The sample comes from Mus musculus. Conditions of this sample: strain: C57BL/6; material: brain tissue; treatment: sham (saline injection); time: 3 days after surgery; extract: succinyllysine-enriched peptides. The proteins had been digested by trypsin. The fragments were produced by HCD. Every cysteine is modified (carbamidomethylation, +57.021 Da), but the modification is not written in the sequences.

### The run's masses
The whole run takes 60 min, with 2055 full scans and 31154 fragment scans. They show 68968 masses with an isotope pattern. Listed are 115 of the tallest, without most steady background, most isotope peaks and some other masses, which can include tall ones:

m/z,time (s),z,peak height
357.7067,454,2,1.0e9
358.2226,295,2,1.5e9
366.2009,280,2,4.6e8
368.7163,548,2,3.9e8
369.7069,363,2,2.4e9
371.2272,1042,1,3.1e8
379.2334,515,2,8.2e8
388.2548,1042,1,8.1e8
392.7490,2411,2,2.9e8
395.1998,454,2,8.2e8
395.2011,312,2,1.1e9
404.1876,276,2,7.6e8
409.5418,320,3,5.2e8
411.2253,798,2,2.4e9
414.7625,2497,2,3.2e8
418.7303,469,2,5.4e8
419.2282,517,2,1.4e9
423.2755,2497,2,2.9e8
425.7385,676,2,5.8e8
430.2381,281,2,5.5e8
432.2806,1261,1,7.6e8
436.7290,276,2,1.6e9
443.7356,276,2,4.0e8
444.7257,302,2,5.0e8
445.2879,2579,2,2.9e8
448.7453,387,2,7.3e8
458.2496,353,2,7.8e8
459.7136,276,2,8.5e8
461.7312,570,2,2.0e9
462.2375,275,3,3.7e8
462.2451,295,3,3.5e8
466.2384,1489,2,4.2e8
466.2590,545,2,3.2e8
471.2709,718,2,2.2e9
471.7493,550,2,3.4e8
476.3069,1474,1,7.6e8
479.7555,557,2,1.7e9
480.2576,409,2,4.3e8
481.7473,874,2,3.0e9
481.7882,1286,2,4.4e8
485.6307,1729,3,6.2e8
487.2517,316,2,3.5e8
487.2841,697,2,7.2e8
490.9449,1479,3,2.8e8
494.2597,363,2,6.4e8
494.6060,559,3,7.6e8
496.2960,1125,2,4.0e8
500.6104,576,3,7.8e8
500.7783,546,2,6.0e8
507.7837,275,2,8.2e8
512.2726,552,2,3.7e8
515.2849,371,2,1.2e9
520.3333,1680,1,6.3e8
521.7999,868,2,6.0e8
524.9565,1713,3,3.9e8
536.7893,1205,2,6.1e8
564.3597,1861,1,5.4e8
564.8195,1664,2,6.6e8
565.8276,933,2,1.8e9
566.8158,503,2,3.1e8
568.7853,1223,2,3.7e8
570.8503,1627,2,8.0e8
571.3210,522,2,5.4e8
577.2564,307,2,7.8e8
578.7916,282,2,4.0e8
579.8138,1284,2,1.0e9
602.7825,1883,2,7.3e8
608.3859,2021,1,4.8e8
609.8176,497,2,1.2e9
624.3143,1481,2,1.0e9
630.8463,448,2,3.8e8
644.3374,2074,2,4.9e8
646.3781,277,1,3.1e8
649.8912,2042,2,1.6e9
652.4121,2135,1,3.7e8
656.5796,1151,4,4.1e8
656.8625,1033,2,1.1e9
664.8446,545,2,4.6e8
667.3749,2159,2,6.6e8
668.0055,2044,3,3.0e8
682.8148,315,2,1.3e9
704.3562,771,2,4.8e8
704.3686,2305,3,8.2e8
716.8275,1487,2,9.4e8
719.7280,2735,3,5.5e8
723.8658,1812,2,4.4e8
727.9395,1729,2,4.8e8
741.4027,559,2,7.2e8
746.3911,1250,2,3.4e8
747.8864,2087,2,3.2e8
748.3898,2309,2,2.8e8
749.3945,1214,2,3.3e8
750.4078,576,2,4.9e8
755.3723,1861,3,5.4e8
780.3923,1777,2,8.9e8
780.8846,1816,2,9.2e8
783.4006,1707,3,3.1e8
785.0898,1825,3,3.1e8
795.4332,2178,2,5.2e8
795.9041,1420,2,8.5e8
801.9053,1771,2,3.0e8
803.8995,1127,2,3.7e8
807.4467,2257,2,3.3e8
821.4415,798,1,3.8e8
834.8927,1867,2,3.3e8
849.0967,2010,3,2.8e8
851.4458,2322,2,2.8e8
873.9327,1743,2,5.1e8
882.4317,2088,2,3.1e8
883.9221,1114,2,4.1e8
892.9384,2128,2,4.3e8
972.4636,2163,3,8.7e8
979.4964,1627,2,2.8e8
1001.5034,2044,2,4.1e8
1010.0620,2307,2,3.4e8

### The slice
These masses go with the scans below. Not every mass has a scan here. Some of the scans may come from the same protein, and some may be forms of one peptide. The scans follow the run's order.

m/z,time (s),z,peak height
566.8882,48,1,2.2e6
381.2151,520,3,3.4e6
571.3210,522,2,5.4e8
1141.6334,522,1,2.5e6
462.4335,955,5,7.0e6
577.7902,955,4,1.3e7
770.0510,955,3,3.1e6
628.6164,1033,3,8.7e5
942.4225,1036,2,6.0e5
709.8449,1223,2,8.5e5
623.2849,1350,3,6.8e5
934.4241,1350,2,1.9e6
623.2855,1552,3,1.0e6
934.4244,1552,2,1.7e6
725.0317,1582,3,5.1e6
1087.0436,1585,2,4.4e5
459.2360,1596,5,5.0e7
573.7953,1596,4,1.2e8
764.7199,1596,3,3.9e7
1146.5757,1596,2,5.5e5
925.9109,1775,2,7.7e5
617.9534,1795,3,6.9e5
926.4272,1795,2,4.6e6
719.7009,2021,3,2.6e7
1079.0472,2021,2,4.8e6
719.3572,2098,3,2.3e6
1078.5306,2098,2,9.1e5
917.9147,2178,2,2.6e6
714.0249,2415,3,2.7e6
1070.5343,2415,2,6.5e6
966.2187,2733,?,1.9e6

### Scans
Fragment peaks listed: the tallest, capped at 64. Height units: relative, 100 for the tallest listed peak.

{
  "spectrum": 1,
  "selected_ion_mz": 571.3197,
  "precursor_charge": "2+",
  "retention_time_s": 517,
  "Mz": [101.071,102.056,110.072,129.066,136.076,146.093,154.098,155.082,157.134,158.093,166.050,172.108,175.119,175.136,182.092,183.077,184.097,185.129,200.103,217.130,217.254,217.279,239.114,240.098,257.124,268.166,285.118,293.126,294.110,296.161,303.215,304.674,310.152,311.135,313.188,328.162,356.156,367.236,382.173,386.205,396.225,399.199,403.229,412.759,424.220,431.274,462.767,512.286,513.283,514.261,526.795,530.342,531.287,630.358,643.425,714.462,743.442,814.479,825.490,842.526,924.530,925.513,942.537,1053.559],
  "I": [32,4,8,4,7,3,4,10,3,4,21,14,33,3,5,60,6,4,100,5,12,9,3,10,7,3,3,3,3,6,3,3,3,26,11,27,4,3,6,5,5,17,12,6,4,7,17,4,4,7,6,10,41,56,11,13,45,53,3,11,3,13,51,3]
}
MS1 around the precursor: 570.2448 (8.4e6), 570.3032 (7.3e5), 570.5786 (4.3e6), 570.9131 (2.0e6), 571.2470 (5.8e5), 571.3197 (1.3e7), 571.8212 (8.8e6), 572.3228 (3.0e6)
Matches:
1) AQQALVQK[+100.0160]R (99%)
Source protein: ATP synthase peripheral stalk subunit b, mitochondrial (Atp5pb, Q9CQQ7)
Fragment ions: 175.119 y1 | 403.229 y2 | 531.287 y3 | 630.358 y4 | 743.442 y5 | 814.479 y6 | 942.537 y7 | 200.103 b2 | 328.162 b3 | 399.199 b4 | 512.286 b5 | 158.093 y1-NH3 | 386.205 y2-NH3 | 514.261 y3-NH3 | 925.513 y7-NH3 | 182.092 b2-H2O | 183.077 b2-NH3 | 310.152 b3-H2O | 311.135 b3-NH3 | 382.173 b4-NH3 | 172.108 a2 | 157.134 internal AL-CO | 185.129 internal AL | 257.124 internal QQ | 313.188 internal QAL | 101.071 immonium Q

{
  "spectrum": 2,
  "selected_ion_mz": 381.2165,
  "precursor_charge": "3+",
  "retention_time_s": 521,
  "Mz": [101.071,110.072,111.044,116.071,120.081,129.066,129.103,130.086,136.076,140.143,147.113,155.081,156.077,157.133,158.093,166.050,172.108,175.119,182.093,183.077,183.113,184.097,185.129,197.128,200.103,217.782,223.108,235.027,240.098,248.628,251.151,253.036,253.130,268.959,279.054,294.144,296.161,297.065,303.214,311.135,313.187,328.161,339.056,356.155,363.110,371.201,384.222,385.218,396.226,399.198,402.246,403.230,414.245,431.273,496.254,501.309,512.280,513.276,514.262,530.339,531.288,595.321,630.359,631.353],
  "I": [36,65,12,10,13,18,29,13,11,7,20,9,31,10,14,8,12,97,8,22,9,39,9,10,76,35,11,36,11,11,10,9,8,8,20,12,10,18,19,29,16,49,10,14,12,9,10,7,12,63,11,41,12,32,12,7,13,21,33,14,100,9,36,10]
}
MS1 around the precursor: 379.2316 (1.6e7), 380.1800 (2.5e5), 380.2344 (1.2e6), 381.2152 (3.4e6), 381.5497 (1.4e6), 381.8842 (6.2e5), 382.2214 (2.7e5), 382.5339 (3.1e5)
Same neutral mass as scan 1, at another charge and at about the same time. Recurring here: scan 1's b2, b3, b4, b5, y1, y2, y3 and y4.
Matches:
1) AQQALVQK[+100.0160]R (99%)
Source protein: ATP synthase peripheral stalk subunit b, mitochondrial (Atp5pb, Q9CQQ7)
Fragment ions: 175.119 y1 | 403.230 y2 | 531.288 y3 | 630.359 y4 | 200.103 b2 | 328.161 b3 | 399.198 b4 | 512.280 b5 | 158.093 y1-NH3 | 385.218 y2-H2O | 513.276 y3-H2O | 514.262 y3-NH3 | 182.093 b2-H2O | 183.077 b2-NH3 | 311.135 b3-NH3 | 172.108 a2 | 371.201 a4 | 157.133 internal AL-CO | 185.129 internal AL | 313.187 internal QAL | 101.071 immonium Q

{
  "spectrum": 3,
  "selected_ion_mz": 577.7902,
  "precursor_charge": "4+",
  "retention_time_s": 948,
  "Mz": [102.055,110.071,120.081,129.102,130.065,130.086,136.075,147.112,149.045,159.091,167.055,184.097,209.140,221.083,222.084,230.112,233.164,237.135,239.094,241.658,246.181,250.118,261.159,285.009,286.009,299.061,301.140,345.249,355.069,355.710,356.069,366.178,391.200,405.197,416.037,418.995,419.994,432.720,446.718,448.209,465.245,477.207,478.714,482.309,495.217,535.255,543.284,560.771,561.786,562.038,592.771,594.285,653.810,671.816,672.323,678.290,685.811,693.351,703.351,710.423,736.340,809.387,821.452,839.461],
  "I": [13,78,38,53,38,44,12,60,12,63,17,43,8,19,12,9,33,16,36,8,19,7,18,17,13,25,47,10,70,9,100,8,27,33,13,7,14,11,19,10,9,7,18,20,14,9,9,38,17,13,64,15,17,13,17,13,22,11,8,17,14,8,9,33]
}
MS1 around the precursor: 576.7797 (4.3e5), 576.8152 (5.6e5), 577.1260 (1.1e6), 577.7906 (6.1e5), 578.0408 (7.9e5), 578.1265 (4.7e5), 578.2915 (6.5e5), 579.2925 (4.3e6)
Matches:
1) RKEEEHM[+15.9949]IDWVEK[+100.0160]HVVK (99%)
Source protein: ATP synthase peripheral stalk subunit b, mitochondrial (Atp5pb, Q9CQQ7)
Fragment ions: 147.112 y1 | 246.181 y2 | 345.249 y3 | 482.309 y4 | 241.658 y4++ | 710.423 y5 | 355.710 y5++ | 839.461 y6 | 543.284 b4 | 672.323 b5 | 809.387 b6 | 405.197 b6++ | 478.714 b7++ | 535.255 b8++ | 592.771 b9++ | 685.811 b10++ | 129.102 y1-H2O | 130.086 y1-NH3 | 821.452 y6-H2O | 561.786 p-CH4SO++++ | 465.245 internal K[+100.0160]HV | 477.207 internal EK[+100.0160]H-H2O | 495.217 internal EK[+100.0160]H | 594.285 internal VEK[+100.0160]H | 102.055 immonium E | 110.071 immonium H | 159.091 immonium W | 562.038 p-CH4SO++++ isotope

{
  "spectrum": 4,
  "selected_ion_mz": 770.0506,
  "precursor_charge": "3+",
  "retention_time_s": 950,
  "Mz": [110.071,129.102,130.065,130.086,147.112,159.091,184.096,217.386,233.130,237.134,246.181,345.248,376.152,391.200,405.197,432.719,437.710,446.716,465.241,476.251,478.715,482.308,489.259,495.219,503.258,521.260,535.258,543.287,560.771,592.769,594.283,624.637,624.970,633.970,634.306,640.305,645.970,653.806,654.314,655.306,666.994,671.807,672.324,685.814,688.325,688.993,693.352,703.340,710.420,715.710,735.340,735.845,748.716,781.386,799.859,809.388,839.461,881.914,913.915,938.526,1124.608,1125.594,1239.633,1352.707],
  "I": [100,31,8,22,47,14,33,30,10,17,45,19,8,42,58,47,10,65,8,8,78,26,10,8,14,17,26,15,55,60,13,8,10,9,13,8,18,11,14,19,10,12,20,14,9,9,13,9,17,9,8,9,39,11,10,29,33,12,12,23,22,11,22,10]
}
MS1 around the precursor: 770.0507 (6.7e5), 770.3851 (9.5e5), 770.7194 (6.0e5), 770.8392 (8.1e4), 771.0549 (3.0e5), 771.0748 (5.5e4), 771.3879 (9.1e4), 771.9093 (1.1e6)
The same neutral mass as scan 3, in a different charge state and at about the same time. Recurring here: that scan's b9++, b10++, y1, y2, y3, y4, y5 and y6.
Matches:
1) RKEEEHM[+15.9949]IDWVEK[+100.0160]HVVK (99%)
Source protein: ATP synthase peripheral stalk subunit b, mitochondrial (Atp5pb, Q9CQQ7)
Fragment ions: 147.112 y1 | 246.181 y2 | 345.248 y3 | 482.308 y4 | 710.420 y5 | 839.461 y6 | 938.526 y7 | 1124.608 y8 | 1239.633 y9 | 1352.707 y10 | 543.287 b4 | 672.324 b5 | 809.388 b6 | 405.197 b6++ | 478.715 b7++ | 535.258 b8++ | 592.769 b9++ | 685.814 b10++ | 735.340 b11++ | 799.859 b12++ | 913.915 b13++ | 129.102 y1-H2O | 130.086 y1-NH3 | 654.314 b5-H2O | 655.306 b5-NH3 | 748.716 p-CH4SO+++ | 237.134 internal HV | 376.152 internal M[+15.9949]ID | 465.241 internal K[+100.0160]HV | 495.219 internal EK[+100.0160]H | 594.283 internal VEK[+100.0160]H | 110.071 immonium H | 159.091 immonium W | 735.845 b11++ isotope

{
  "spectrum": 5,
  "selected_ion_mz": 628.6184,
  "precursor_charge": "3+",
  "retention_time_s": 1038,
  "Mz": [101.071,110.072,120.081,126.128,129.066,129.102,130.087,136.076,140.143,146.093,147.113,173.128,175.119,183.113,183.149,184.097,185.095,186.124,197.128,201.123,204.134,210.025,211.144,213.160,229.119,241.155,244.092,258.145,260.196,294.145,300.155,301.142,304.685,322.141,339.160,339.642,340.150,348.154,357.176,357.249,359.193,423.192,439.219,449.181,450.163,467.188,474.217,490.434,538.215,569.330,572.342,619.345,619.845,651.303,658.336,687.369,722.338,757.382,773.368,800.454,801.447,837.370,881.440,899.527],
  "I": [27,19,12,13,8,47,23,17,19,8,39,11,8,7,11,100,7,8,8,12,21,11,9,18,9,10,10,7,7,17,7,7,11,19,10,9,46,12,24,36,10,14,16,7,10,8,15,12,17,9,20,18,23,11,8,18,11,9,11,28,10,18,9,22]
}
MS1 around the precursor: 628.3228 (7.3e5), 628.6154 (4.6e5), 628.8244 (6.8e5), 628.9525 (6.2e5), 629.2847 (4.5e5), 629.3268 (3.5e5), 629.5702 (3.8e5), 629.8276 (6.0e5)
Matches:
1) QSSM[+15.9949]K[+100.0160]QIQDAIDM[+15.9949]EK (99%)
Source protein: ATP synthase peripheral stalk subunit b, mitochondrial (Atp5pb, Q9CQQ7)
Fragment ions: 147.113 y1 | 423.192 y3 | 538.215 y4 | 651.303 y5 | 722.338 y6 | 837.370 y7 | 450.163 b4 | 339.642 b5++ | 129.102 y1-H2O | 130.087 y1-NH3 | 258.145 y2-H2O | 359.193 y3-CH4SO | 658.336 y6-CH4SO | 773.368 y7-CH4SO | 474.217 y8-H2O++ | 101.071 a1

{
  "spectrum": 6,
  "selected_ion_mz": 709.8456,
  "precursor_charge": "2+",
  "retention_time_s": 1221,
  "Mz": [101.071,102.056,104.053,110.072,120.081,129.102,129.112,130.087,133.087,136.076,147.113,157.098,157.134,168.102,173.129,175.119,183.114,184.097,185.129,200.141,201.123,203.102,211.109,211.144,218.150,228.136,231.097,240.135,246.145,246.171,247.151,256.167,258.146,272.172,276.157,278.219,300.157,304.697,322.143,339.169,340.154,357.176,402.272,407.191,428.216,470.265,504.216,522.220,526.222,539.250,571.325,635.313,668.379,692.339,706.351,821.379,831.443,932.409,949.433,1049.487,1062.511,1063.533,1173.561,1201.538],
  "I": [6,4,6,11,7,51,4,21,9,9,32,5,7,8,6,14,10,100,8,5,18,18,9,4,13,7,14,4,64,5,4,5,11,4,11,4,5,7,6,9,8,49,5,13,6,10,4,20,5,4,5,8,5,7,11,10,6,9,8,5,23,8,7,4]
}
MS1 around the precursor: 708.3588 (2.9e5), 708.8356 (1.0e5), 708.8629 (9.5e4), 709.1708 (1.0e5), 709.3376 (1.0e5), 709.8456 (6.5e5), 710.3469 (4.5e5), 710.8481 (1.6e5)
Matches:
1) K[+100.0160]QIQDAIDMEK (90%)
Source protein: ATP synthase peripheral stalk subunit b, mitochondrial (Atp5pb, Q9CQQ7)
Fragment ions: 147.113 y1 | 276.157 y2 | 407.191 y3 | 522.220 y4 | 635.313 y5 | 706.351 y6 | 821.379 y7 | 949.433 y8 | 1062.511 y9 | 357.176 b2 | 470.265 b3 | 129.102 y1-H2O | 130.087 y1-NH3 | 258.146 y2-H2O | 504.216 y4-H2O | 932.409 y8-NH3 | 1173.561 y10-NH3 | 339.169 b2-H2O | 340.154 b2-NH3 | 201.123 a1 | 300.157 internal DAI | 428.216 internal IQDA | 101.071 immonium Q | 102.056 immonium E | 104.053 immonium M

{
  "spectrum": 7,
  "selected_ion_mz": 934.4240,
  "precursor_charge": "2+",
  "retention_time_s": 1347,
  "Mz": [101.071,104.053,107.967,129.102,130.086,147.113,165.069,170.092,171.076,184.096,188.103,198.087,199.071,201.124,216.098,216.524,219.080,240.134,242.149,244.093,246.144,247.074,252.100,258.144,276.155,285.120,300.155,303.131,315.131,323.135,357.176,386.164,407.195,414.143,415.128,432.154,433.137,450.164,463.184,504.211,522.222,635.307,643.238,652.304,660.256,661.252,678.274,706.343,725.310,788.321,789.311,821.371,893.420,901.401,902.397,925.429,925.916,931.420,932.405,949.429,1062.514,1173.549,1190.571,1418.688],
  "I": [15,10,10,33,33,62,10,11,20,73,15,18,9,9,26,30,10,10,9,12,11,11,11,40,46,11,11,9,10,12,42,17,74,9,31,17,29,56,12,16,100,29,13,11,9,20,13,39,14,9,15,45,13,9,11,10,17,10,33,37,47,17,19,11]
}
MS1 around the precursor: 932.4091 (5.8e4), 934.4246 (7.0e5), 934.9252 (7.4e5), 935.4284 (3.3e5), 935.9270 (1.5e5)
Relative to scan 5, this peptide measures about 16.00 Da lighter. The peaks in common include scan 5's b4 and y1. Shifted by that mass: scan 5's y3 to 407.195, y4 to 522.222, y5 to 635.307, y6 to 706.343, y7 to 821.371.
Matches:
1) QSSM[+15.9949]K[+100.0160]QIQDAIDMEK (99%)
Source protein: ATP synthase peripheral stalk subunit b, mitochondrial (Atp5pb, Q9CQQ7)
Fragment ions: 147.113 y1 | 276.155 y2 | 407.195 y3 | 522.222 y4 | 635.307 y5 | 706.343 y6 | 821.371 y7 | 949.429 y8 | 1062.514 y9 | 1190.571 y10 | 1418.688 y11 | 216.098 b2 | 303.131 b3 | 450.164 b4 | 678.274 b5 | 129.102 y1-H2O | 130.086 y1-NH3 | 258.144 y2-H2O | 504.211 y4-H2O | 931.420 y8-H2O | 932.405 y8-NH3 | 1173.549 y10-NH3 | 198.087 b2-H2O | 199.071 b2-NH3 | 285.120 b3-H2O | 386.164 b4-CH4SO | 432.154 b4-H2O | 433.137 b4-NH3 | 661.252 b5-NH3 | 788.321 b6-H2O | 789.311 b6-NH3 | 901.401 b7-H2O | 902.397 b7-NH3 | 101.071 a1 | 188.103 a2 | 925.916 p-NH3++ | 219.080 internal DM-CO | 242.149 internal QI | 244.093 internal QD | 247.074 internal DM | 300.155 internal DAI | 315.131 internal QDA | 357.176 internal K[+100.0160]Q | 463.184 internal SM[+15.9949]K[+100.0160] | 104.053 immonium M

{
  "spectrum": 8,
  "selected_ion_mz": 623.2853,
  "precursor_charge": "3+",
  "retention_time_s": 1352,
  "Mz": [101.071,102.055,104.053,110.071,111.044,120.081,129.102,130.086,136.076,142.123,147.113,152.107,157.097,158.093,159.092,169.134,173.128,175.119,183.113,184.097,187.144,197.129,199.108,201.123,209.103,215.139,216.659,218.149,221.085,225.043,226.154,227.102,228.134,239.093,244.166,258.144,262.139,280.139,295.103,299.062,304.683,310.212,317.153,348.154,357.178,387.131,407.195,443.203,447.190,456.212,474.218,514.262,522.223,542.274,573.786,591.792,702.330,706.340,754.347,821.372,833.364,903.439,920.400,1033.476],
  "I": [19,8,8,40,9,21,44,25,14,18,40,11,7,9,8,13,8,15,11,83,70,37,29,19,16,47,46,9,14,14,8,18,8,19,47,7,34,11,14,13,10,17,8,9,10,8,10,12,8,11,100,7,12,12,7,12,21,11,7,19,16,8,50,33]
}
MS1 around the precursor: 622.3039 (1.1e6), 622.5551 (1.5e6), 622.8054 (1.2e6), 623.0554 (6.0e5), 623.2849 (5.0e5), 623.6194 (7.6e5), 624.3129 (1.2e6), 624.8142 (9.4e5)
Same neutral mass as scan 7, in a different charge state and at about the same time. Shared peaks include that scan's y1, y3, y4, y6 and y7.
Matches:
1) QSSM[+15.9949]K[+100.0160]QIQDAIDMEK (90%)
Source protein: ATP synthase peripheral stalk subunit b, mitochondrial (Atp5pb, Q9CQQ7)
Fragment ions: 147.113 y1 | 407.195 y3 | 522.223 y4 | 706.340 y6 | 821.372 y7 | 129.102 y1-H2O | 130.086 y1-NH3 | 258.144 y2-H2O | 101.071 a1 | 102.055 immonium E | 104.053 immonium M

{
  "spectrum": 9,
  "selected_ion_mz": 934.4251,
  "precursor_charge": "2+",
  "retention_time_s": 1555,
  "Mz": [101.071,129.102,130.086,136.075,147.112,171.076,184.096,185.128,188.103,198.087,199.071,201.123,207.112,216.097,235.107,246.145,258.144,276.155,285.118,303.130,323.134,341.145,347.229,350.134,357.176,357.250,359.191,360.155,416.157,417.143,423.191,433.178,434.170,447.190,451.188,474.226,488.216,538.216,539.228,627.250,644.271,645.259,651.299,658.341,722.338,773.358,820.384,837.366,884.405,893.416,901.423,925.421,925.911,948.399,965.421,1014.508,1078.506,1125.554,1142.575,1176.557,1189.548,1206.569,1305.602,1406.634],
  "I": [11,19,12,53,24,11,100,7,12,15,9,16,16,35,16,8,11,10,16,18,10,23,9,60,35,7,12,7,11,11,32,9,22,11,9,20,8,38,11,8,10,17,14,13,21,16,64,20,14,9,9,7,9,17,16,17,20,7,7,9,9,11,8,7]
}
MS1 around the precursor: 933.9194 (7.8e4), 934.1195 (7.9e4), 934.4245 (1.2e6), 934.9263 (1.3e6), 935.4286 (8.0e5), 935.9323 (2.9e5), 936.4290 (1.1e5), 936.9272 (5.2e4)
Same precursor as scan 7, but 3 min later. A modification may sit on another residue here, which would move the fragments between the two sites. Recurring here: scan 7's b2, b3, y1 and y2.
Matches:
1) QSSMK[+100.0160]QIQDAIDM[+15.9949]EK (99%)
Source protein: ATP synthase peripheral stalk subunit b, mitochondrial (Atp5pb, Q9CQQ7)
Fragment ions: 147.112 y1 | 276.155 y2 | 423.191 y3 | 538.216 y4 | 651.299 y5 | 722.338 y6 | 837.366 y7 | 965.421 y8 | 1078.506 y9 | 1206.569 y10 | 216.097 b2 | 303.130 b3 | 434.170 b4 | 129.102 y1-H2O | 130.086 y1-NH3 | 258.144 y2-H2O | 359.191 y3-CH4SO | 658.341 y6-CH4SO | 901.423 y8-CH4SO | 948.399 y8-NH3 | 1014.508 y9-CH4SO | 1142.575 y10-CH4SO | 1189.548 y10-NH3 | 198.087 b2-H2O | 199.071 b2-NH3 | 285.118 b3-H2O | 416.157 b4-H2O | 417.143 b4-NH3 | 644.271 b5-H2O | 645.259 b5-NH3 | 101.071 a1 | 188.103 a2 | 925.421 p-H2O++ | 925.911 p-NH3++ | 185.128 internal AI | 357.176 internal K[+100.0160]Q | 447.190 internal SMK[+100.0160] | 488.216 internal MK[+100.0160]Q

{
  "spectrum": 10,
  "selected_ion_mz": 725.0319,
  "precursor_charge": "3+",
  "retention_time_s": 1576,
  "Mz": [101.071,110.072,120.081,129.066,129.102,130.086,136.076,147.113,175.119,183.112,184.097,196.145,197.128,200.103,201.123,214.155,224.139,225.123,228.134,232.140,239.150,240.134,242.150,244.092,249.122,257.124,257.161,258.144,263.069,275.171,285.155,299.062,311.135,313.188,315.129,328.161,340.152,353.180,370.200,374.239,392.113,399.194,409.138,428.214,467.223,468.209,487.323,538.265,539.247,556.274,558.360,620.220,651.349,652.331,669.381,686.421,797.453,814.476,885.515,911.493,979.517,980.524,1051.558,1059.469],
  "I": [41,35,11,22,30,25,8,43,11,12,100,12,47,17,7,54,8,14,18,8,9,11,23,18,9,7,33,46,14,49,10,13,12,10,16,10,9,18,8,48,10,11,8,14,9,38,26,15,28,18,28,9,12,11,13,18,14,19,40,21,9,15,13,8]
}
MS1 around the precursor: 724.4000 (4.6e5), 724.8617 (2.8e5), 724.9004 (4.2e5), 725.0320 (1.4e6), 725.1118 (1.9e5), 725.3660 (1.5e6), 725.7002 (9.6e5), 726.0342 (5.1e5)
Matches:
1) QIQDAIDM[+15.9949]EK[+100.0160]AQQALVQK (99%)
Source protein: ATP synthase peripheral stalk subunit b, mitochondrial (Atp5pb, Q9CQQ7)
Fragment ions: 147.113 y1 | 275.171 y2 | 374.239 y3 | 487.323 y4 | 558.360 y5 | 686.421 y6 | 814.476 y7 | 885.515 y8 | 242.150 b2 | 556.274 b5 | 129.102 y1-H2O | 130.086 y1-NH3 | 257.161 y2-H2O | 258.144 y2-NH3 | 797.453 y7-NH3 | 224.139 b2-H2O | 225.123 b2-NH3 | 353.180 b3-NH3 | 467.223 b4-H2O | 468.209 b4-NH3 | 538.265 b5-H2O | 539.247 b5-NH3 | 651.349 b6-H2O | 652.331 b6-NH3 | 101.071 a1 | 214.155 a2 | 200.103 internal AQ | 228.134 internal VQ | 244.092 internal QD | 257.124 internal QQ | 263.069 internal DM[+15.9949] | 313.188 internal QAL | 315.129 internal QDA | 328.161 internal AQQ | 392.113 internal DM[+15.9949]E | 428.214 internal K[+100.0160]AQ | 620.220 internal DM[+15.9949]EK[+100.0160]

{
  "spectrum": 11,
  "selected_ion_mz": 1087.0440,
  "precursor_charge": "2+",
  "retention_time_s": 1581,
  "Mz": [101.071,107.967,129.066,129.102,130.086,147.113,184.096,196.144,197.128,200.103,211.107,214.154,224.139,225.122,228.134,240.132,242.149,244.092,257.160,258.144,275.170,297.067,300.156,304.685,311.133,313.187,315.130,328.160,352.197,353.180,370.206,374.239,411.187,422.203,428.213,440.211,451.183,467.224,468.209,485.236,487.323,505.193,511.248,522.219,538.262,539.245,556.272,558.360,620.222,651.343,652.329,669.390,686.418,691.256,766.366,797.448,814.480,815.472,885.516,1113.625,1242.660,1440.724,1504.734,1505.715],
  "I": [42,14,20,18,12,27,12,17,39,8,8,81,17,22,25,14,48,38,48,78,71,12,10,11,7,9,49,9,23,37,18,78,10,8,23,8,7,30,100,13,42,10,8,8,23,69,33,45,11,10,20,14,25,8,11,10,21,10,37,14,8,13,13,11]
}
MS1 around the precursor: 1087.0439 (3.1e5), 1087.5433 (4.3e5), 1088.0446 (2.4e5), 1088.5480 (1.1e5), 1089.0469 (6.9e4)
The same neutral mass as scan 10, at another charge and at about the same time. Recurring here: scan 10's y1, y2, y3, y4, y5, y6, y7 and y8.
Matches:
1) QIQDAIDM[+15.9949]EK[+100.0160]AQQALVQK (99%)
Source protein: ATP synthase peripheral stalk subunit b, mitochondrial (Atp5pb, Q9CQQ7)
Fragment ions: 147.113 y1 | 275.170 y2 | 374.239 y3 | 487.323 y4 | 558.360 y5 | 686.418 y6 | 814.480 y7 | 885.516 y8 | 1113.625 y9 | 1242.660 y10 | 1504.734 y12 | 242.149 b2 | 370.206 b3 | 485.236 b4 | 556.272 b5 | 129.102 y1-H2O | 130.086 y1-NH3 | 257.160 y2-H2O | 258.144 y2-NH3 | 669.390 y6-NH3 | 797.448 y7-NH3 | 1440.724 y12-CH4SO | 224.139 b2-H2O | 225.122 b2-NH3 | 352.197 b3-H2O | 353.180 b3-NH3 | 467.224 b4-H2O | 468.209 b4-NH3 | 538.262 b5-H2O | 539.245 b5-NH3 | 651.343 b6-H2O | 652.329 b6-NH3 | 766.366 b7-H2O | 101.071 a1 | 214.154 a2 | 200.103 internal AQ | 228.134 internal VQ | 244.092 internal QD | 300.156 internal K[+100.0160]A | 313.187 internal QAL | 315.130 internal QDA | 328.160 internal AQQ | 428.213 internal K[+100.0160]AQ | 505.193 internal M[+15.9949]EK[+100.0160] | 620.222 internal DM[+15.9949]EK[+100.0160]

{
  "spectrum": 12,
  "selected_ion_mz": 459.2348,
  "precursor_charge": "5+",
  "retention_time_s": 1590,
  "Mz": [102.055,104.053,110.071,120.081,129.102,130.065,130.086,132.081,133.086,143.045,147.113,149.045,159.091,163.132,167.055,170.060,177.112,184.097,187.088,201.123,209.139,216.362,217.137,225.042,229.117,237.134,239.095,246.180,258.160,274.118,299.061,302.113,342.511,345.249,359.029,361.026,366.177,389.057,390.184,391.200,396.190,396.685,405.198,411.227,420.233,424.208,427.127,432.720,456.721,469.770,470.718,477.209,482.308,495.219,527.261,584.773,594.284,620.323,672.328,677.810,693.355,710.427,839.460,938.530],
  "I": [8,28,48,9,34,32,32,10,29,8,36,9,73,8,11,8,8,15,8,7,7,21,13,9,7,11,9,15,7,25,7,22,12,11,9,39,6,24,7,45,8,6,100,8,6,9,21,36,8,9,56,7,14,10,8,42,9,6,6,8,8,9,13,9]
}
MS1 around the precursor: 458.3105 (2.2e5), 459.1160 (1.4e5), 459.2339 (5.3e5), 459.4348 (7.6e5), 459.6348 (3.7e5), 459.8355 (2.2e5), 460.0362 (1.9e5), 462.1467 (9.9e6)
Relative to scan 4, this peptide measures about 15.99 Da lighter. Recurring here: that scan's b5, b6++, y1, y2, y3, y4, y6 and y7. Moved by the same mass, divided by the ion's charge: scan 4's b7++ to 470.718, b8++ to 527.261, b9++ to 584.773, b10++ to 677.810.
Matches:
1) RKEEEHMIDWVEK[+100.0160]HVVK (99%)
Source protein: ATP synthase peripheral stalk subunit b, mitochondrial (Atp5pb, Q9CQQ7)
Fragment ions: 147.113 y1 | 246.180 y2 | 345.249 y3 | 482.308 y4 | 839.460 y6 | 420.233 y6++ | 938.530 y7 | 469.770 y7++ | 620.323 y9++ | 672.328 b5 | 405.198 b6++ | 470.718 b7++ | 527.261 b8++ | 584.773 b9++ | 390.184 b9+++ | 677.810 b10++ | 129.102 y1-H2O | 130.086 y1-NH3 | 411.227 y6-H2O++ | 396.190 b6-H2O++ | 396.685 b6-NH3++ | 201.123 internal ID-CO | 209.139 internal HV-CO | 229.117 internal ID | 237.134 internal HV | 274.118 internal DW-CO | 302.113 internal DW | 366.177 internal K[+100.0160]H | 477.209 internal EK[+100.0160]H-H2O | 495.219 internal EK[+100.0160]H | 594.284 internal VEK[+100.0160]H | 102.055 immonium E | 104.053 immonium M | 110.071 immonium H | 159.091 immonium W

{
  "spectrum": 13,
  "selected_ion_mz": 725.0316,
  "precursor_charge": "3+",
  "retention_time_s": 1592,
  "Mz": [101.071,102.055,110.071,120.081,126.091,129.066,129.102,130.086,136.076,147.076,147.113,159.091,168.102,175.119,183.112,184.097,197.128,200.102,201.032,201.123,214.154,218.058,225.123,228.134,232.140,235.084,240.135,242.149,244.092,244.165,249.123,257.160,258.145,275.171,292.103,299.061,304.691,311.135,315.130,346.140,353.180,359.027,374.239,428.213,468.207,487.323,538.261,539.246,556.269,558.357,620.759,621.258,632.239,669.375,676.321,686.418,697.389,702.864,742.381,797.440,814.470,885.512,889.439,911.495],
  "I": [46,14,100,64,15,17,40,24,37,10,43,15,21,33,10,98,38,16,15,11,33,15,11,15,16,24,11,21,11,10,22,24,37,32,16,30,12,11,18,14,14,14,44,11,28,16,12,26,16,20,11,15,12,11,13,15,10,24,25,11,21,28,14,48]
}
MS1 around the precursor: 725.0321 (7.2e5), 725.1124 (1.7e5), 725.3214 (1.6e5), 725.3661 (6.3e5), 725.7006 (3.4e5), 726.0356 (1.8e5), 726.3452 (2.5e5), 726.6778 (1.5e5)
The same neutral mass as scan 11, at another charge and at about the same time. Recurring here: scan 11's y1, y2, y3, y4, y5, y6, y7 and y8.
Matches:
1) QIQDAIDM[+15.9949]EK[+100.0160]AQQALVQK (99%)
Source protein: ATP synthase peripheral stalk subunit b, mitochondrial (Atp5pb, Q9CQQ7)
Fragment ions: 147.113 y1 | 275.171 y2 | 374.239 y3 | 487.323 y4 | 244.165 y4++ | 558.357 y5 | 686.418 y6 | 814.470 y7 | 885.512 y8 | 242.149 b2 | 556.269 b5 | 129.102 y1-H2O | 130.086 y1-NH3 | 257.160 y2-H2O | 258.145 y2-NH3 | 225.123 b2-NH3 | 353.180 b3-NH3 | 468.207 b4-NH3 | 538.261 b5-H2O | 539.246 b5-NH3 | 101.071 a1 | 214.154 a2 | 315.130 internal QDA | 428.213 internal K[+100.0160]AQ | 102.055 immonium E

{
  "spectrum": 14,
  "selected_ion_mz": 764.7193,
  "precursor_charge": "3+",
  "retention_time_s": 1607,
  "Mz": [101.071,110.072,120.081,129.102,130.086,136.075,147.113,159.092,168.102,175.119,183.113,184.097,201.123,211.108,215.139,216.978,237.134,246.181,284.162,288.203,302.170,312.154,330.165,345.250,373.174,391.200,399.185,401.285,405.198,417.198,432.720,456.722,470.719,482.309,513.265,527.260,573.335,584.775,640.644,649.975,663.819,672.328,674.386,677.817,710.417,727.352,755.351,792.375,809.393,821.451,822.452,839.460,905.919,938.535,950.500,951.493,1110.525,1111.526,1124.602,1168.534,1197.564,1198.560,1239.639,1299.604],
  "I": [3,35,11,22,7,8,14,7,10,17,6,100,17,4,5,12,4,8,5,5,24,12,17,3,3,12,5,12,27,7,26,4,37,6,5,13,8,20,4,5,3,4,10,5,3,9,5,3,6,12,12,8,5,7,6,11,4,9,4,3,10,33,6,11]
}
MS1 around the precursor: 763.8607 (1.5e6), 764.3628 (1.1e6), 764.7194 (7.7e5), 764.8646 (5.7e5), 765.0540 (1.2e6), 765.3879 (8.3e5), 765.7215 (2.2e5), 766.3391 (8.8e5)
Same neutral mass as scan 12, at another charge and at about the same time. Recurring here: scan 12's b9++, b10++, y1, y2, y3, y4, y6 and y7.
Matches:
1) RKEEEHMIDWVEK[+100.0160]HVVK (99%)
Source protein: ATP synthase peripheral stalk subunit b, mitochondrial (Atp5pb, Q9CQQ7)
Fragment ions: 147.113 y1 | 246.181 y2 | 345.250 y3 | 482.309 y4 | 710.417 y5 | 839.460 y6 | 938.535 y7 | 1124.602 y8 | 1239.639 y9 | 672.328 b5 | 809.393 b6 | 405.198 b6++ | 470.719 b7++ | 527.260 b8++ | 1168.534 b9 | 584.775 b9++ | 677.817 b10++ | 727.352 b11++ | 905.919 b13++ | 129.102 y1-H2O | 130.086 y1-NH3 | 821.451 y6-H2O | 792.375 b6-NH3 | 110.072 immonium H | 159.092 immonium W | 822.452 y6-H2O isotope

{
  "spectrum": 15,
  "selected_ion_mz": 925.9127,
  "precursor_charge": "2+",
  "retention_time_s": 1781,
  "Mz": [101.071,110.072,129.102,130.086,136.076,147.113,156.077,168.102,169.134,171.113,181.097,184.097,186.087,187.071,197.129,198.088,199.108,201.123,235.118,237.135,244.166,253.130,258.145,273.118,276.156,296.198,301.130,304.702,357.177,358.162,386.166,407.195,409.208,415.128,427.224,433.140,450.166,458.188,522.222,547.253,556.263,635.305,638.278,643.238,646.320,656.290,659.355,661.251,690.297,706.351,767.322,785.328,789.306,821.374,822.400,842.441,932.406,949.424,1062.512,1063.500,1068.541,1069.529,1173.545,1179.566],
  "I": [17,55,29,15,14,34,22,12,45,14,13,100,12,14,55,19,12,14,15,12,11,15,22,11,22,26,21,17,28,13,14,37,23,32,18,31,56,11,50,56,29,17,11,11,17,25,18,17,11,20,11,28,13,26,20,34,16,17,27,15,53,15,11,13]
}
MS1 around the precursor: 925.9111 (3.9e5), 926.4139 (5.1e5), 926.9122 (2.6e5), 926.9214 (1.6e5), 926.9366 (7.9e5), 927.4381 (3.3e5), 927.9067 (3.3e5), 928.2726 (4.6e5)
Compared with scan 7, the neutral mass is about 17.02 Da lighter. The peaks in common include scan 7's y2, y3, y4, y5, y6, y7, y8 and y9. Moved by the same mass: that scan's b4 to 433.140, b5 to 661.251.
Matches:
1) [-17.0265]-QSSM[+15.9949]K[+100.0160]QIQDAIDMEK (99%)
Source protein: ATP synthase peripheral stalk subunit b, mitochondrial (Atp5pb, Q9CQQ7)
Fragment ions: 147.113 y1 | 276.156 y2 | 407.195 y3 | 522.222 y4 | 635.305 y5 | 706.351 y6 | 821.374 y7 | 949.424 y8 | 1062.512 y9 | 433.140 b4 | 661.251 b5 | 789.306 b6 | 129.102 y1-H2O | 130.086 y1-NH3 | 258.145 y2-H2O | 932.406 y8-NH3 | 1173.545 y10-NH3 | 415.128 b4-H2O | 643.238 b5-H2O | 656.290 b11-H2O++ | 357.177 internal IQD | 101.071 immonium Q

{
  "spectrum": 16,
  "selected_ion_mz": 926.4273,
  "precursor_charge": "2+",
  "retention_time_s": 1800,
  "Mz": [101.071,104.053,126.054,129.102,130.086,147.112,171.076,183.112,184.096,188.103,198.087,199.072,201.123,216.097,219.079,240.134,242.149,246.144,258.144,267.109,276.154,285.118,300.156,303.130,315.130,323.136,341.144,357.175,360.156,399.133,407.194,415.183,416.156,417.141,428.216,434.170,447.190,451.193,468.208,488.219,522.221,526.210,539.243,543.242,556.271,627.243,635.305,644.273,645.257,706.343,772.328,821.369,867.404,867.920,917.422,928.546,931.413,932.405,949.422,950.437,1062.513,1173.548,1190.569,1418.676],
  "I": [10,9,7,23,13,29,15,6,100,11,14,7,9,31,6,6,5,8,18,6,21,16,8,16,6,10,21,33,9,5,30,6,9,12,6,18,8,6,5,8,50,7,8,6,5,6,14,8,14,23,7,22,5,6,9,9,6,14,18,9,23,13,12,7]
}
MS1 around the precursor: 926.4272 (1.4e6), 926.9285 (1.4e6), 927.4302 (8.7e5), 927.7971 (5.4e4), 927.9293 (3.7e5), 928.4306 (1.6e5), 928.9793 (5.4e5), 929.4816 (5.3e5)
Relative to scan 7, this peptide measures about 15.99 Da lighter. Shared peaks include scan 7's y4, y5, y6, y7, y8, y9, y10 and y11. Moved by the same mass: scan 7's b4 to 434.170.
Matches:
1) QSSMK[+100.0160]QIQDAIDMEK (99%)
Source protein: ATP synthase peripheral stalk subunit b, mitochondrial (Atp5pb, Q9CQQ7)
Fragment ions: 147.112 y1 | 276.154 y2 | 407.194 y3 | 522.221 y4 | 635.305 y5 | 706.343 y6 | 821.369 y7 | 949.422 y8 | 1062.513 y9 | 1190.569 y10 | 1418.676 y11 | 216.097 b2 | 303.130 b3 | 434.170 b4 | 129.102 y1-H2O | 130.086 y1-NH3 | 258.144 y2-H2O | 931.413 y8-H2O | 932.405 y8-NH3 | 1173.548 y10-NH3 | 198.087 b2-H2O | 199.072 b2-NH3 | 285.118 b3-H2O | 416.156 b4-H2O | 417.141 b4-NH3 | 644.273 b5-H2O | 645.257 b5-NH3 | 772.328 b6-H2O | 101.071 a1 | 188.103 a2 | 917.422 p-H2O++ | 219.079 internal SM | 242.149 internal QI | 300.156 internal DAI | 315.130 internal QDA | 357.175 internal K[+100.0160]Q | 360.156 internal MK[+100.0160] | 415.183 internal DAID | 428.216 internal IQDA | 447.190 internal SMK[+100.0160] | 488.219 internal MK[+100.0160]Q | 104.053 immonium M

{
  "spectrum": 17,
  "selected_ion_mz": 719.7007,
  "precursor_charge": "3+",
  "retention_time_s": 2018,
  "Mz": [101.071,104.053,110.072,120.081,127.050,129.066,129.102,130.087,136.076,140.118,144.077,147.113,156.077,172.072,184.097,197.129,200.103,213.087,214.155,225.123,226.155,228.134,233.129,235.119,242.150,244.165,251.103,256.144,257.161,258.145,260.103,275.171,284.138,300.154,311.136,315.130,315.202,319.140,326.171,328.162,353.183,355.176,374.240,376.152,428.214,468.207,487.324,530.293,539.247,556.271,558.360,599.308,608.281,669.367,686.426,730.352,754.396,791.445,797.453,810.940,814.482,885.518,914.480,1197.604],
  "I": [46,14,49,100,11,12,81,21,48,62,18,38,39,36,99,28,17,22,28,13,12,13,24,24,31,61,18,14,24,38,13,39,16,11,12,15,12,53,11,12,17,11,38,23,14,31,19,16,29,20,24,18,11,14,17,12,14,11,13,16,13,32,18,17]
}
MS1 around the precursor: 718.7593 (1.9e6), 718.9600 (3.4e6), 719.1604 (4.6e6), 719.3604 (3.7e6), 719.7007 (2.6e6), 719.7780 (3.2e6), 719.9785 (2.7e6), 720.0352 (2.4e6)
Against scan 13, the neutral mass is about 15.99 Da lighter. The peaks in common include scan 13's y2, y3, y4, y4++, y5, y6, y7 and y8.
Matches:
1) QIQDAIDMEK[+100.0160]AQQALVQK (99%)
Source protein: ATP synthase peripheral stalk subunit b, mitochondrial (Atp5pb, Q9CQQ7)
Fragment ions: 147.113 y1 | 275.171 y2 | 374.240 y3 | 487.324 y4 | 244.165 y4++ | 558.360 y5 | 686.426 y6 | 814.482 y7 | 885.518 y8 | 242.150 b2 | 556.271 b5 | 129.102 y1-H2O | 130.087 y1-NH3 | 257.161 y2-H2O | 258.145 y2-NH3 | 797.453 y7-NH3 | 225.123 b2-NH3 | 353.183 b3-NH3 | 468.207 b4-NH3 | 539.247 b5-NH3 | 101.071 a1 | 214.155 a2 | 300.154 internal DAI | 315.130 internal QDA | 328.162 internal AQQ | 428.214 internal K[+100.0160]AQ | 104.053 immonium M

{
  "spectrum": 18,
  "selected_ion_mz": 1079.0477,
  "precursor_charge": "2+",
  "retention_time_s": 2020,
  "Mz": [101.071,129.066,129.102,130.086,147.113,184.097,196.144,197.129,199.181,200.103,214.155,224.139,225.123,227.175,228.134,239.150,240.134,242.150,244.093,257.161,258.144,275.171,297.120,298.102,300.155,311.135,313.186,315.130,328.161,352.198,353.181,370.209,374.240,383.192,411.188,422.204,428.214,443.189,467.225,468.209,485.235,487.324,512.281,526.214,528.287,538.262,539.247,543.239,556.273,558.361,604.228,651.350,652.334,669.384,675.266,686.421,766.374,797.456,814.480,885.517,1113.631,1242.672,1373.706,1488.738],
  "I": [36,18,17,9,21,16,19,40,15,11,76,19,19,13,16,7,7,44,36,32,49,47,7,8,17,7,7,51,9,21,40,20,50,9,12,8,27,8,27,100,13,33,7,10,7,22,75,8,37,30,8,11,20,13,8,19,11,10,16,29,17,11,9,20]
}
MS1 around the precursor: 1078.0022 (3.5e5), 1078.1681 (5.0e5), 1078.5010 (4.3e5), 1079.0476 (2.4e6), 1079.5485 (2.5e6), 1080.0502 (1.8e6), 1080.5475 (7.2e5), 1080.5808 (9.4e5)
The same neutral mass as scan 17, at another charge and at about the same time. Recurring here: that scan's y1, y2, y3, y4, y5, y6, y7 and y8.
Matches:
1) QIQDAIDMEK[+100.0160]AQQALVQK (99%)
Source protein: ATP synthase peripheral stalk subunit b, mitochondrial (Atp5pb, Q9CQQ7)
Fragment ions: 147.113 y1 | 275.171 y2 | 374.240 y3 | 487.324 y4 | 558.361 y5 | 686.421 y6 | 814.480 y7 | 885.517 y8 | 1113.631 y9 | 1242.672 y10 | 1373.706 y11 | 1488.738 y12 | 242.150 b2 | 370.209 b3 | 485.235 b4 | 556.273 b5 | 129.102 y1-H2O | 130.086 y1-NH3 | 257.161 y2-H2O | 258.144 y2-NH3 | 797.456 y7-NH3 | 224.139 b2-H2O | 225.123 b2-NH3 | 352.198 b3-H2O | 353.181 b3-NH3 | 467.225 b4-H2O | 468.209 b4-NH3 | 538.262 b5-H2O | 539.247 b5-NH3 | 651.350 b6-H2O | 652.334 b6-NH3 | 766.374 b7-H2O | 101.071 a1 | 214.155 a2 | 200.103 internal AQ | 228.134 internal VQ | 244.093 internal QD | 300.155 internal K[+100.0160]A | 313.186 internal QAL | 315.130 internal QDA | 328.161 internal AQQ | 428.214 internal K[+100.0160]AQ | 604.228 internal DMEK[+100.0160]

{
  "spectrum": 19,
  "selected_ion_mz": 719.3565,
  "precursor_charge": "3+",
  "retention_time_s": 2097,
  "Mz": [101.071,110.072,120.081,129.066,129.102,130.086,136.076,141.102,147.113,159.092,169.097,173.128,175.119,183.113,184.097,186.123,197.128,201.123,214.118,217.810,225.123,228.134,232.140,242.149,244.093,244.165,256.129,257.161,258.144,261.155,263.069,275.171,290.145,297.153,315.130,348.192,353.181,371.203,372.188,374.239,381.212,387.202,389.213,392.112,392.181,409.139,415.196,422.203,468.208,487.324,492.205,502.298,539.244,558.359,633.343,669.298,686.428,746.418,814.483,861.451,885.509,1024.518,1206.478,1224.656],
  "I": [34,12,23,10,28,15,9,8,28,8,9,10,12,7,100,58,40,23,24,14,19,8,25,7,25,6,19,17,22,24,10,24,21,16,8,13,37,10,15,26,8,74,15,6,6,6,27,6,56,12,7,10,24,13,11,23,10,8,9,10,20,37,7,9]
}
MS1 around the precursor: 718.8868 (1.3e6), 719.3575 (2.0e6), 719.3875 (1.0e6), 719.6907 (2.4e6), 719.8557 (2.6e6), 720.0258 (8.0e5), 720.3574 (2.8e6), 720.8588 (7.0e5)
Relative to scan 13, this peptide measures about 17.03 Da lighter. The peaks in common include scan 13's y1, y2, y3, y4, y4++, y5, y7 and y8. Moved by the same mass: scan 13's b2 to 225.123, b5 to 539.244.
Matches:
1) [-17.0265]-QIQDAIDM[+15.9949]EK[+100.0160]AQQALVQK (99%)
Source protein: ATP synthase peripheral stalk subunit b, mitochondrial (Atp5pb, Q9CQQ7)
Fragment ions: 147.113 y1 | 275.171 y2 | 374.239 y3 | 487.324 y4 | 244.165 y4++ | 558.359 y5 | 814.483 y7 | 885.509 y8 | 225.123 b2 | 353.181 b3 | 468.208 b4 | 539.244 b5 | 129.102 y1-H2O | 130.086 y1-NH3 | 257.161 y2-H2O | 258.144 y2-NH3 | 1224.656 y10-H2O | 197.128 a2 | 315.130 internal QDA | 392.112 internal DM[+15.9949]E | 101.071 immonium Q

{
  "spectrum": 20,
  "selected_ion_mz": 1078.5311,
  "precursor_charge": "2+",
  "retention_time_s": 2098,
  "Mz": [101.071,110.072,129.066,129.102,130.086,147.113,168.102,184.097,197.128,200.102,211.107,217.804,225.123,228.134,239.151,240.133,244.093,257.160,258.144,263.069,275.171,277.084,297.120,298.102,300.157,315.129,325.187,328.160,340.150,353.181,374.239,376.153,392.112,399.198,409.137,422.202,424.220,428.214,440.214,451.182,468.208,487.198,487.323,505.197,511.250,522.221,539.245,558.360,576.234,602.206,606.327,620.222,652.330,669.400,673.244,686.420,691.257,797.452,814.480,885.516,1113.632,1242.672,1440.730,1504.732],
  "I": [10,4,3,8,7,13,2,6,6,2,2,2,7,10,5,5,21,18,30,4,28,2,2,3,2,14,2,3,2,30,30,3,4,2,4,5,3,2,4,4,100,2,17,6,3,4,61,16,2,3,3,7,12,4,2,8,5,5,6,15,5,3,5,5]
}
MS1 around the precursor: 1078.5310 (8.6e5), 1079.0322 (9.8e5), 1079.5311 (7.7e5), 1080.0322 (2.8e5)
Same neutral mass as scan 19, in a different charge state and at about the same time. Recurring here: scan 19's b5, y1, y2, y3, y4, y5, y7 and y8.
Matches:
1) [-17.0265]-QIQDAIDM[+15.9949]EK[+100.0160]AQQALVQK (99%)
Source protein: ATP synthase peripheral stalk subunit b, mitochondrial (Atp5pb, Q9CQQ7)
Fragment ions: 147.113 y1 | 275.171 y2 | 374.239 y3 | 487.323 y4 | 558.360 y5 | 686.420 y6 | 814.480 y7 | 885.516 y8 | 1113.632 y9 | 1242.672 y10 | 1504.732 y12 | 225.123 b2 | 353.181 b3 | 468.208 b4 | 539.245 b5 | 652.330 b6 | 129.102 y1-H2O | 130.086 y1-NH3 | 257.160 y2-H2O | 258.144 y2-NH3 | 797.452 y7-NH3 | 1440.730 y12-CH4SO | 451.182 b4-NH3 | 522.221 b5-NH3 | 197.128 a2 | 325.187 a3 | 440.214 a4 | 511.250 a5 | 200.102 internal AQ | 228.134 internal VQ | 244.093 internal QD | 263.069 internal DM[+15.9949] | 277.084 internal M[+15.9949]E | 300.157 internal K[+100.0160]A | 315.129 internal QDA | 328.160 internal AQQ | 376.153 internal IDM[+15.9949] | 392.112 internal DM[+15.9949]E | 399.198 internal AQQA | 428.214 internal K[+100.0160]AQ | 505.197 internal M[+15.9949]EK[+100.0160] | 576.234 internal M[+15.9949]EK[+100.0160]A | 620.222 internal DM[+15.9949]EK[+100.0160] | 101.071 immonium Q

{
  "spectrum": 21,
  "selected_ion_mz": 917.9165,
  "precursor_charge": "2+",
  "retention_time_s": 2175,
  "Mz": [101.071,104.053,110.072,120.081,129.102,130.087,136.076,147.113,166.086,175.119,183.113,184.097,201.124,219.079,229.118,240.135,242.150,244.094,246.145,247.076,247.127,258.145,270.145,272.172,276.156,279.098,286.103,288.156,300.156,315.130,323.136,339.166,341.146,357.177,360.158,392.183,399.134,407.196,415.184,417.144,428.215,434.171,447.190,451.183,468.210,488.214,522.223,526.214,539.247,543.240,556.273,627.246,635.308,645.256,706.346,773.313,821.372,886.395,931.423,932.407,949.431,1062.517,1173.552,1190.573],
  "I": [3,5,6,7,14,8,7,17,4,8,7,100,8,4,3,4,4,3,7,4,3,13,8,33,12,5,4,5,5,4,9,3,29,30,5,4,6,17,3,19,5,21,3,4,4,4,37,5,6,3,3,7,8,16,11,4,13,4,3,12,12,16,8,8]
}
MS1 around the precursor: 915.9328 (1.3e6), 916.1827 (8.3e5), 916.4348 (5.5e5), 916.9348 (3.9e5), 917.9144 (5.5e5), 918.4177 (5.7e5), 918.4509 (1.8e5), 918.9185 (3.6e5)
Relative to scan 15, the neutral mass is about 15.99 Da lighter. The peaks in common include scan 15's y2, y3, y4, y5, y6, y7, y8 and y9. Shifted by that mass: scan 15's b4 to 417.144, b5 to 645.256, b6 to 773.313.
Matches:
1) [-17.0265]-QSSMK[+100.0160]QIQDAIDMEK (99%)
Source protein: ATP synthase peripheral stalk subunit b, mitochondrial (Atp5pb, Q9CQQ7)
Fragment ions: 147.113 y1 | 276.156 y2 | 407.196 y3 | 522.223 y4 | 635.308 y5 | 706.346 y6 | 821.372 y7 | 949.431 y8 | 1062.517 y9 | 1190.573 y10 | 286.103 b3 | 417.144 b4 | 645.256 b5 | 773.313 b6 | 886.395 b7 | 129.102 y1-H2O | 130.087 y1-NH3 | 258.145 y2-H2O | 931.423 y8-H2O | 932.407 y8-NH3 | 1173.552 y10-NH3 | 399.134 b4-H2O | 627.246 b5-H2O | 201.124 internal ID-CO | 219.079 internal SM | 229.118 internal ID | 242.150 internal QI | 244.094 internal QD | 247.076 internal DM | 300.156 internal DAI | 315.130 internal QDA | 357.177 internal K[+100.0160]Q | 360.158 internal MK[+100.0160] | 415.184 internal DAID | 428.215 internal IQDA | 447.190 internal SMK[+100.0160] | 101.071 immonium Q | 104.053 immonium M

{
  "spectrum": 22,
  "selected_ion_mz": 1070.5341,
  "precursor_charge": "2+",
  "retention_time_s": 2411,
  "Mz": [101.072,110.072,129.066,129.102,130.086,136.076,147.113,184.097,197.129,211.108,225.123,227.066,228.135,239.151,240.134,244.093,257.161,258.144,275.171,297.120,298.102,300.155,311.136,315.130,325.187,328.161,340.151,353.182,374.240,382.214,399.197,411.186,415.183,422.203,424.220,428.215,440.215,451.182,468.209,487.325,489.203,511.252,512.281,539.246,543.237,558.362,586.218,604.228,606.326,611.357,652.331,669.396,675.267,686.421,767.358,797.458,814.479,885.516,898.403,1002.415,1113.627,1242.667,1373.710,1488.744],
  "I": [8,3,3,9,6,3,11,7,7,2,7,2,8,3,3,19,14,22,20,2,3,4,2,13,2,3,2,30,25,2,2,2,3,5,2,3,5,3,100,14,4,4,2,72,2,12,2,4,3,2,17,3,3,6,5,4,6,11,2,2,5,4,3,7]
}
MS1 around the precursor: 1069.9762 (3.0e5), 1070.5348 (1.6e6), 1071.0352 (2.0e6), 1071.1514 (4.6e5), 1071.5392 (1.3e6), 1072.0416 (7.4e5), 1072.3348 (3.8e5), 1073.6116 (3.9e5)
Relative to scan 20, the neutral mass is about 15.99 Da lighter. The peaks in common include that scan's y3, y4, y5, y6, y7, y8, y9 and y10. Moved by the same mass: scan 20's y12 to 1488.744.
Matches:
1) [-17.0265]-QIQDAIDMEK[+100.0160]AQQALVQK (99%)
Source protein: ATP synthase peripheral stalk subunit b, mitochondrial (Atp5pb, Q9CQQ7)
Fragment ions: 147.113 y1 | 275.171 y2 | 374.240 y3 | 487.325 y4 | 558.362 y5 | 686.421 y6 | 814.479 y7 | 885.516 y8 | 1113.627 y9 | 1242.667 y10 | 1373.710 y11 | 1488.744 y12 | 225.123 b2 | 353.182 b3 | 468.209 b4 | 539.246 b5 | 652.331 b6 | 767.358 b7 | 898.403 b8 | 129.102 y1-H2O | 130.086 y1-NH3 | 257.161 y2-H2O | 258.144 y2-NH3 | 669.396 y6-NH3 | 797.458 y7-NH3 | 451.182 b4-NH3 | 197.129 a2 | 325.187 a3 | 440.215 a4 | 511.252 a5 | 228.135 internal VQ | 244.093 internal QD | 300.155 internal K[+100.0160]A | 315.130 internal QDA | 328.161 internal AQQ | 399.197 internal AQQA | 415.183 internal DAID | 428.215 internal K[+100.0160]AQ | 489.203 internal MEK[+100.0160] | 604.228 internal DMEK[+100.0160] | 101.072 immonium Q

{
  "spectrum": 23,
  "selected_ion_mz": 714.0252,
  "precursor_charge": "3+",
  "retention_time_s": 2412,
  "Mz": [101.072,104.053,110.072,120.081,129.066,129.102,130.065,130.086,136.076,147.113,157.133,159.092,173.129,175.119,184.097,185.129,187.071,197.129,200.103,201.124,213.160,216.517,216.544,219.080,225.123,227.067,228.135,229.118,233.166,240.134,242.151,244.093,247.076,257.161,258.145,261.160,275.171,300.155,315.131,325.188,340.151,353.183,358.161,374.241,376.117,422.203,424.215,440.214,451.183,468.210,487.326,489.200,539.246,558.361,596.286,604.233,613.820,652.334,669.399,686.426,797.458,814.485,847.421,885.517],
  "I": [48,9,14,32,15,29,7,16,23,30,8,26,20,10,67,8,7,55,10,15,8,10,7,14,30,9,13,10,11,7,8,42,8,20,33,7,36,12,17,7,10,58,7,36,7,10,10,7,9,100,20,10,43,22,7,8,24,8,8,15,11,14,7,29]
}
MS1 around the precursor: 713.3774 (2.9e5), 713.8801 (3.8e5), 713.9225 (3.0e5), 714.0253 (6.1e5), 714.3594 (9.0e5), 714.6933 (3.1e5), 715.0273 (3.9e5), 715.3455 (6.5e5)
The same neutral mass as scan 22, in a different charge state and at about the same time. Recurring here: that scan's y1, y2, y3, y4, y5, y6, y7 and y8.
Matches:
1) [-17.0265]-QIQDAIDMEK[+100.0160]AQQALVQK (99%)
Source protein: ATP synthase peripheral stalk subunit b, mitochondrial (Atp5pb, Q9CQQ7)
Fragment ions: 147.113 y1 | 275.171 y2 | 374.241 y3 | 487.326 y4 | 558.361 y5 | 686.426 y6 | 814.485 y7 | 885.517 y8 | 225.123 b2 | 353.183 b3 | 468.210 b4 | 539.246 b5 | 652.334 b6 | 129.102 y1-H2O | 130.086 y1-NH3 | 257.161 y2-H2O | 258.145 y2-NH3 | 669.399 y6-NH3 | 797.458 y7-NH3 | 451.183 b4-NH3 | 197.129 a2 | 325.188 a3 | 440.214 a4 | 157.133 internal AI-CO | 185.129 internal AI | 187.071 internal DA | 200.103 internal AQ | 201.124 internal ID-CO | 213.160 internal LV | 219.080 internal DM-CO | 228.135 internal VQ | 229.118 internal ID | 242.151 internal IQ | 244.093 internal QD | 247.076 internal DM | 300.155 internal K[+100.0160]A | 315.131 internal QDA | 340.151 internal EK[+100.0160]-H2O | 358.161 internal EK[+100.0160] | 376.117 internal DME | 489.200 internal MEK[+100.0160] | 604.233 internal DMEK[+100.0160] | 101.072 immonium Q | 104.053 immonium M

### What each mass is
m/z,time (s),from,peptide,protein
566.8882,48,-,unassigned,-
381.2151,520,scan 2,AQQALVQK[+100.0160]R,Atp5pb
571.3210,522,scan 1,AQQALVQK[+100.0160]R,Atp5pb
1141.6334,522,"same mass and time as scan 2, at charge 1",AQQALVQK[+100.0160]R,Atp5pb
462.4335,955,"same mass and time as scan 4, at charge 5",RKEEEHM[+15.9949]IDWVEK[+100.0160]HVVK,Atp5pb
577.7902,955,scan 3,RKEEEHM[+15.9949]IDWVEK[+100.0160]HVVK,Atp5pb
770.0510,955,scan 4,RKEEEHM[+15.9949]IDWVEK[+100.0160]HVVK,Atp5pb
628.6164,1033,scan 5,QSSM[+15.9949]K[+100.0160]QIQDAIDM[+15.9949]EK,Atp5pb
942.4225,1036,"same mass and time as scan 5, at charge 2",QSSM[+15.9949]K[+100.0160]QIQDAIDM[+15.9949]EK,Atp5pb
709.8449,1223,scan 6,K[+100.0160]QIQDAIDMEK,Atp5pb
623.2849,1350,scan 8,QSSM[+15.9949]K[+100.0160]QIQDAIDMEK,Atp5pb
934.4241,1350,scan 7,QSSM[+15.9949]K[+100.0160]QIQDAIDMEK,Atp5pb
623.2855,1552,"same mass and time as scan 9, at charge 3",QSSMK[+100.0160]QIQDAIDM[+15.9949]EK,Atp5pb
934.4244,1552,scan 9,QSSMK[+100.0160]QIQDAIDM[+15.9949]EK,Atp5pb
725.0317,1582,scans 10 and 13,QIQDAIDM[+15.9949]EK[+100.0160]AQQALVQK,Atp5pb
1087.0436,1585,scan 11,QIQDAIDM[+15.9949]EK[+100.0160]AQQALVQK,Atp5pb
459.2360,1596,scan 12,RKEEEHMIDWVEK[+100.0160]HVVK,Atp5pb
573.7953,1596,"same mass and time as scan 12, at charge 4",RKEEEHMIDWVEK[+100.0160]HVVK,Atp5pb
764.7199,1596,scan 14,RKEEEHMIDWVEK[+100.0160]HVVK,Atp5pb
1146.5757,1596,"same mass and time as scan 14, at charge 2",RKEEEHMIDWVEK[+100.0160]HVVK,Atp5pb
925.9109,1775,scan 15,[-17.0265]-QSSM[+15.9949]K[+100.0160]QIQDAIDMEK,Atp5pb
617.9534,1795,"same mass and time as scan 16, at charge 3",QSSMK[+100.0160]QIQDAIDMEK,Atp5pb
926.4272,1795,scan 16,QSSMK[+100.0160]QIQDAIDMEK,Atp5pb
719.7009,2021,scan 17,QIQDAIDMEK[+100.0160]AQQALVQK,Atp5pb
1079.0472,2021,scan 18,QIQDAIDMEK[+100.0160]AQQALVQK,Atp5pb
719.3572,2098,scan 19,[-17.0265]-QIQDAIDM[+15.9949]EK[+100.0160]AQQALVQK,Atp5pb
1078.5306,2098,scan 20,[-17.0265]-QIQDAIDM[+15.9949]EK[+100.0160]AQQALVQK,Atp5pb
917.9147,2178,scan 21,[-17.0265]-QSSMK[+100.0160]QIQDAIDMEK,Atp5pb
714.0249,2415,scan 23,[-17.0265]-QIQDAIDMEK[+100.0160]AQQALVQK,Atp5pb
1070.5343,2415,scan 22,[-17.0265]-QIQDAIDMEK[+100.0160]AQQALVQK,Atp5pb
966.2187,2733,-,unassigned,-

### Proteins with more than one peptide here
- Scans 1, 2, 3, 4, 5, 6, 7, 8, 9, 10, 11, 12, 13, 14, 15, 16, 17, 18, 19, 20, 21, 22 and 23: 5 peptides of ATP synthase peripheral stalk subunit b, mitochondrial (Atp5pb, Q9CQQ7). These scans cover residues 140-163 and 209-225 of its 256 residues.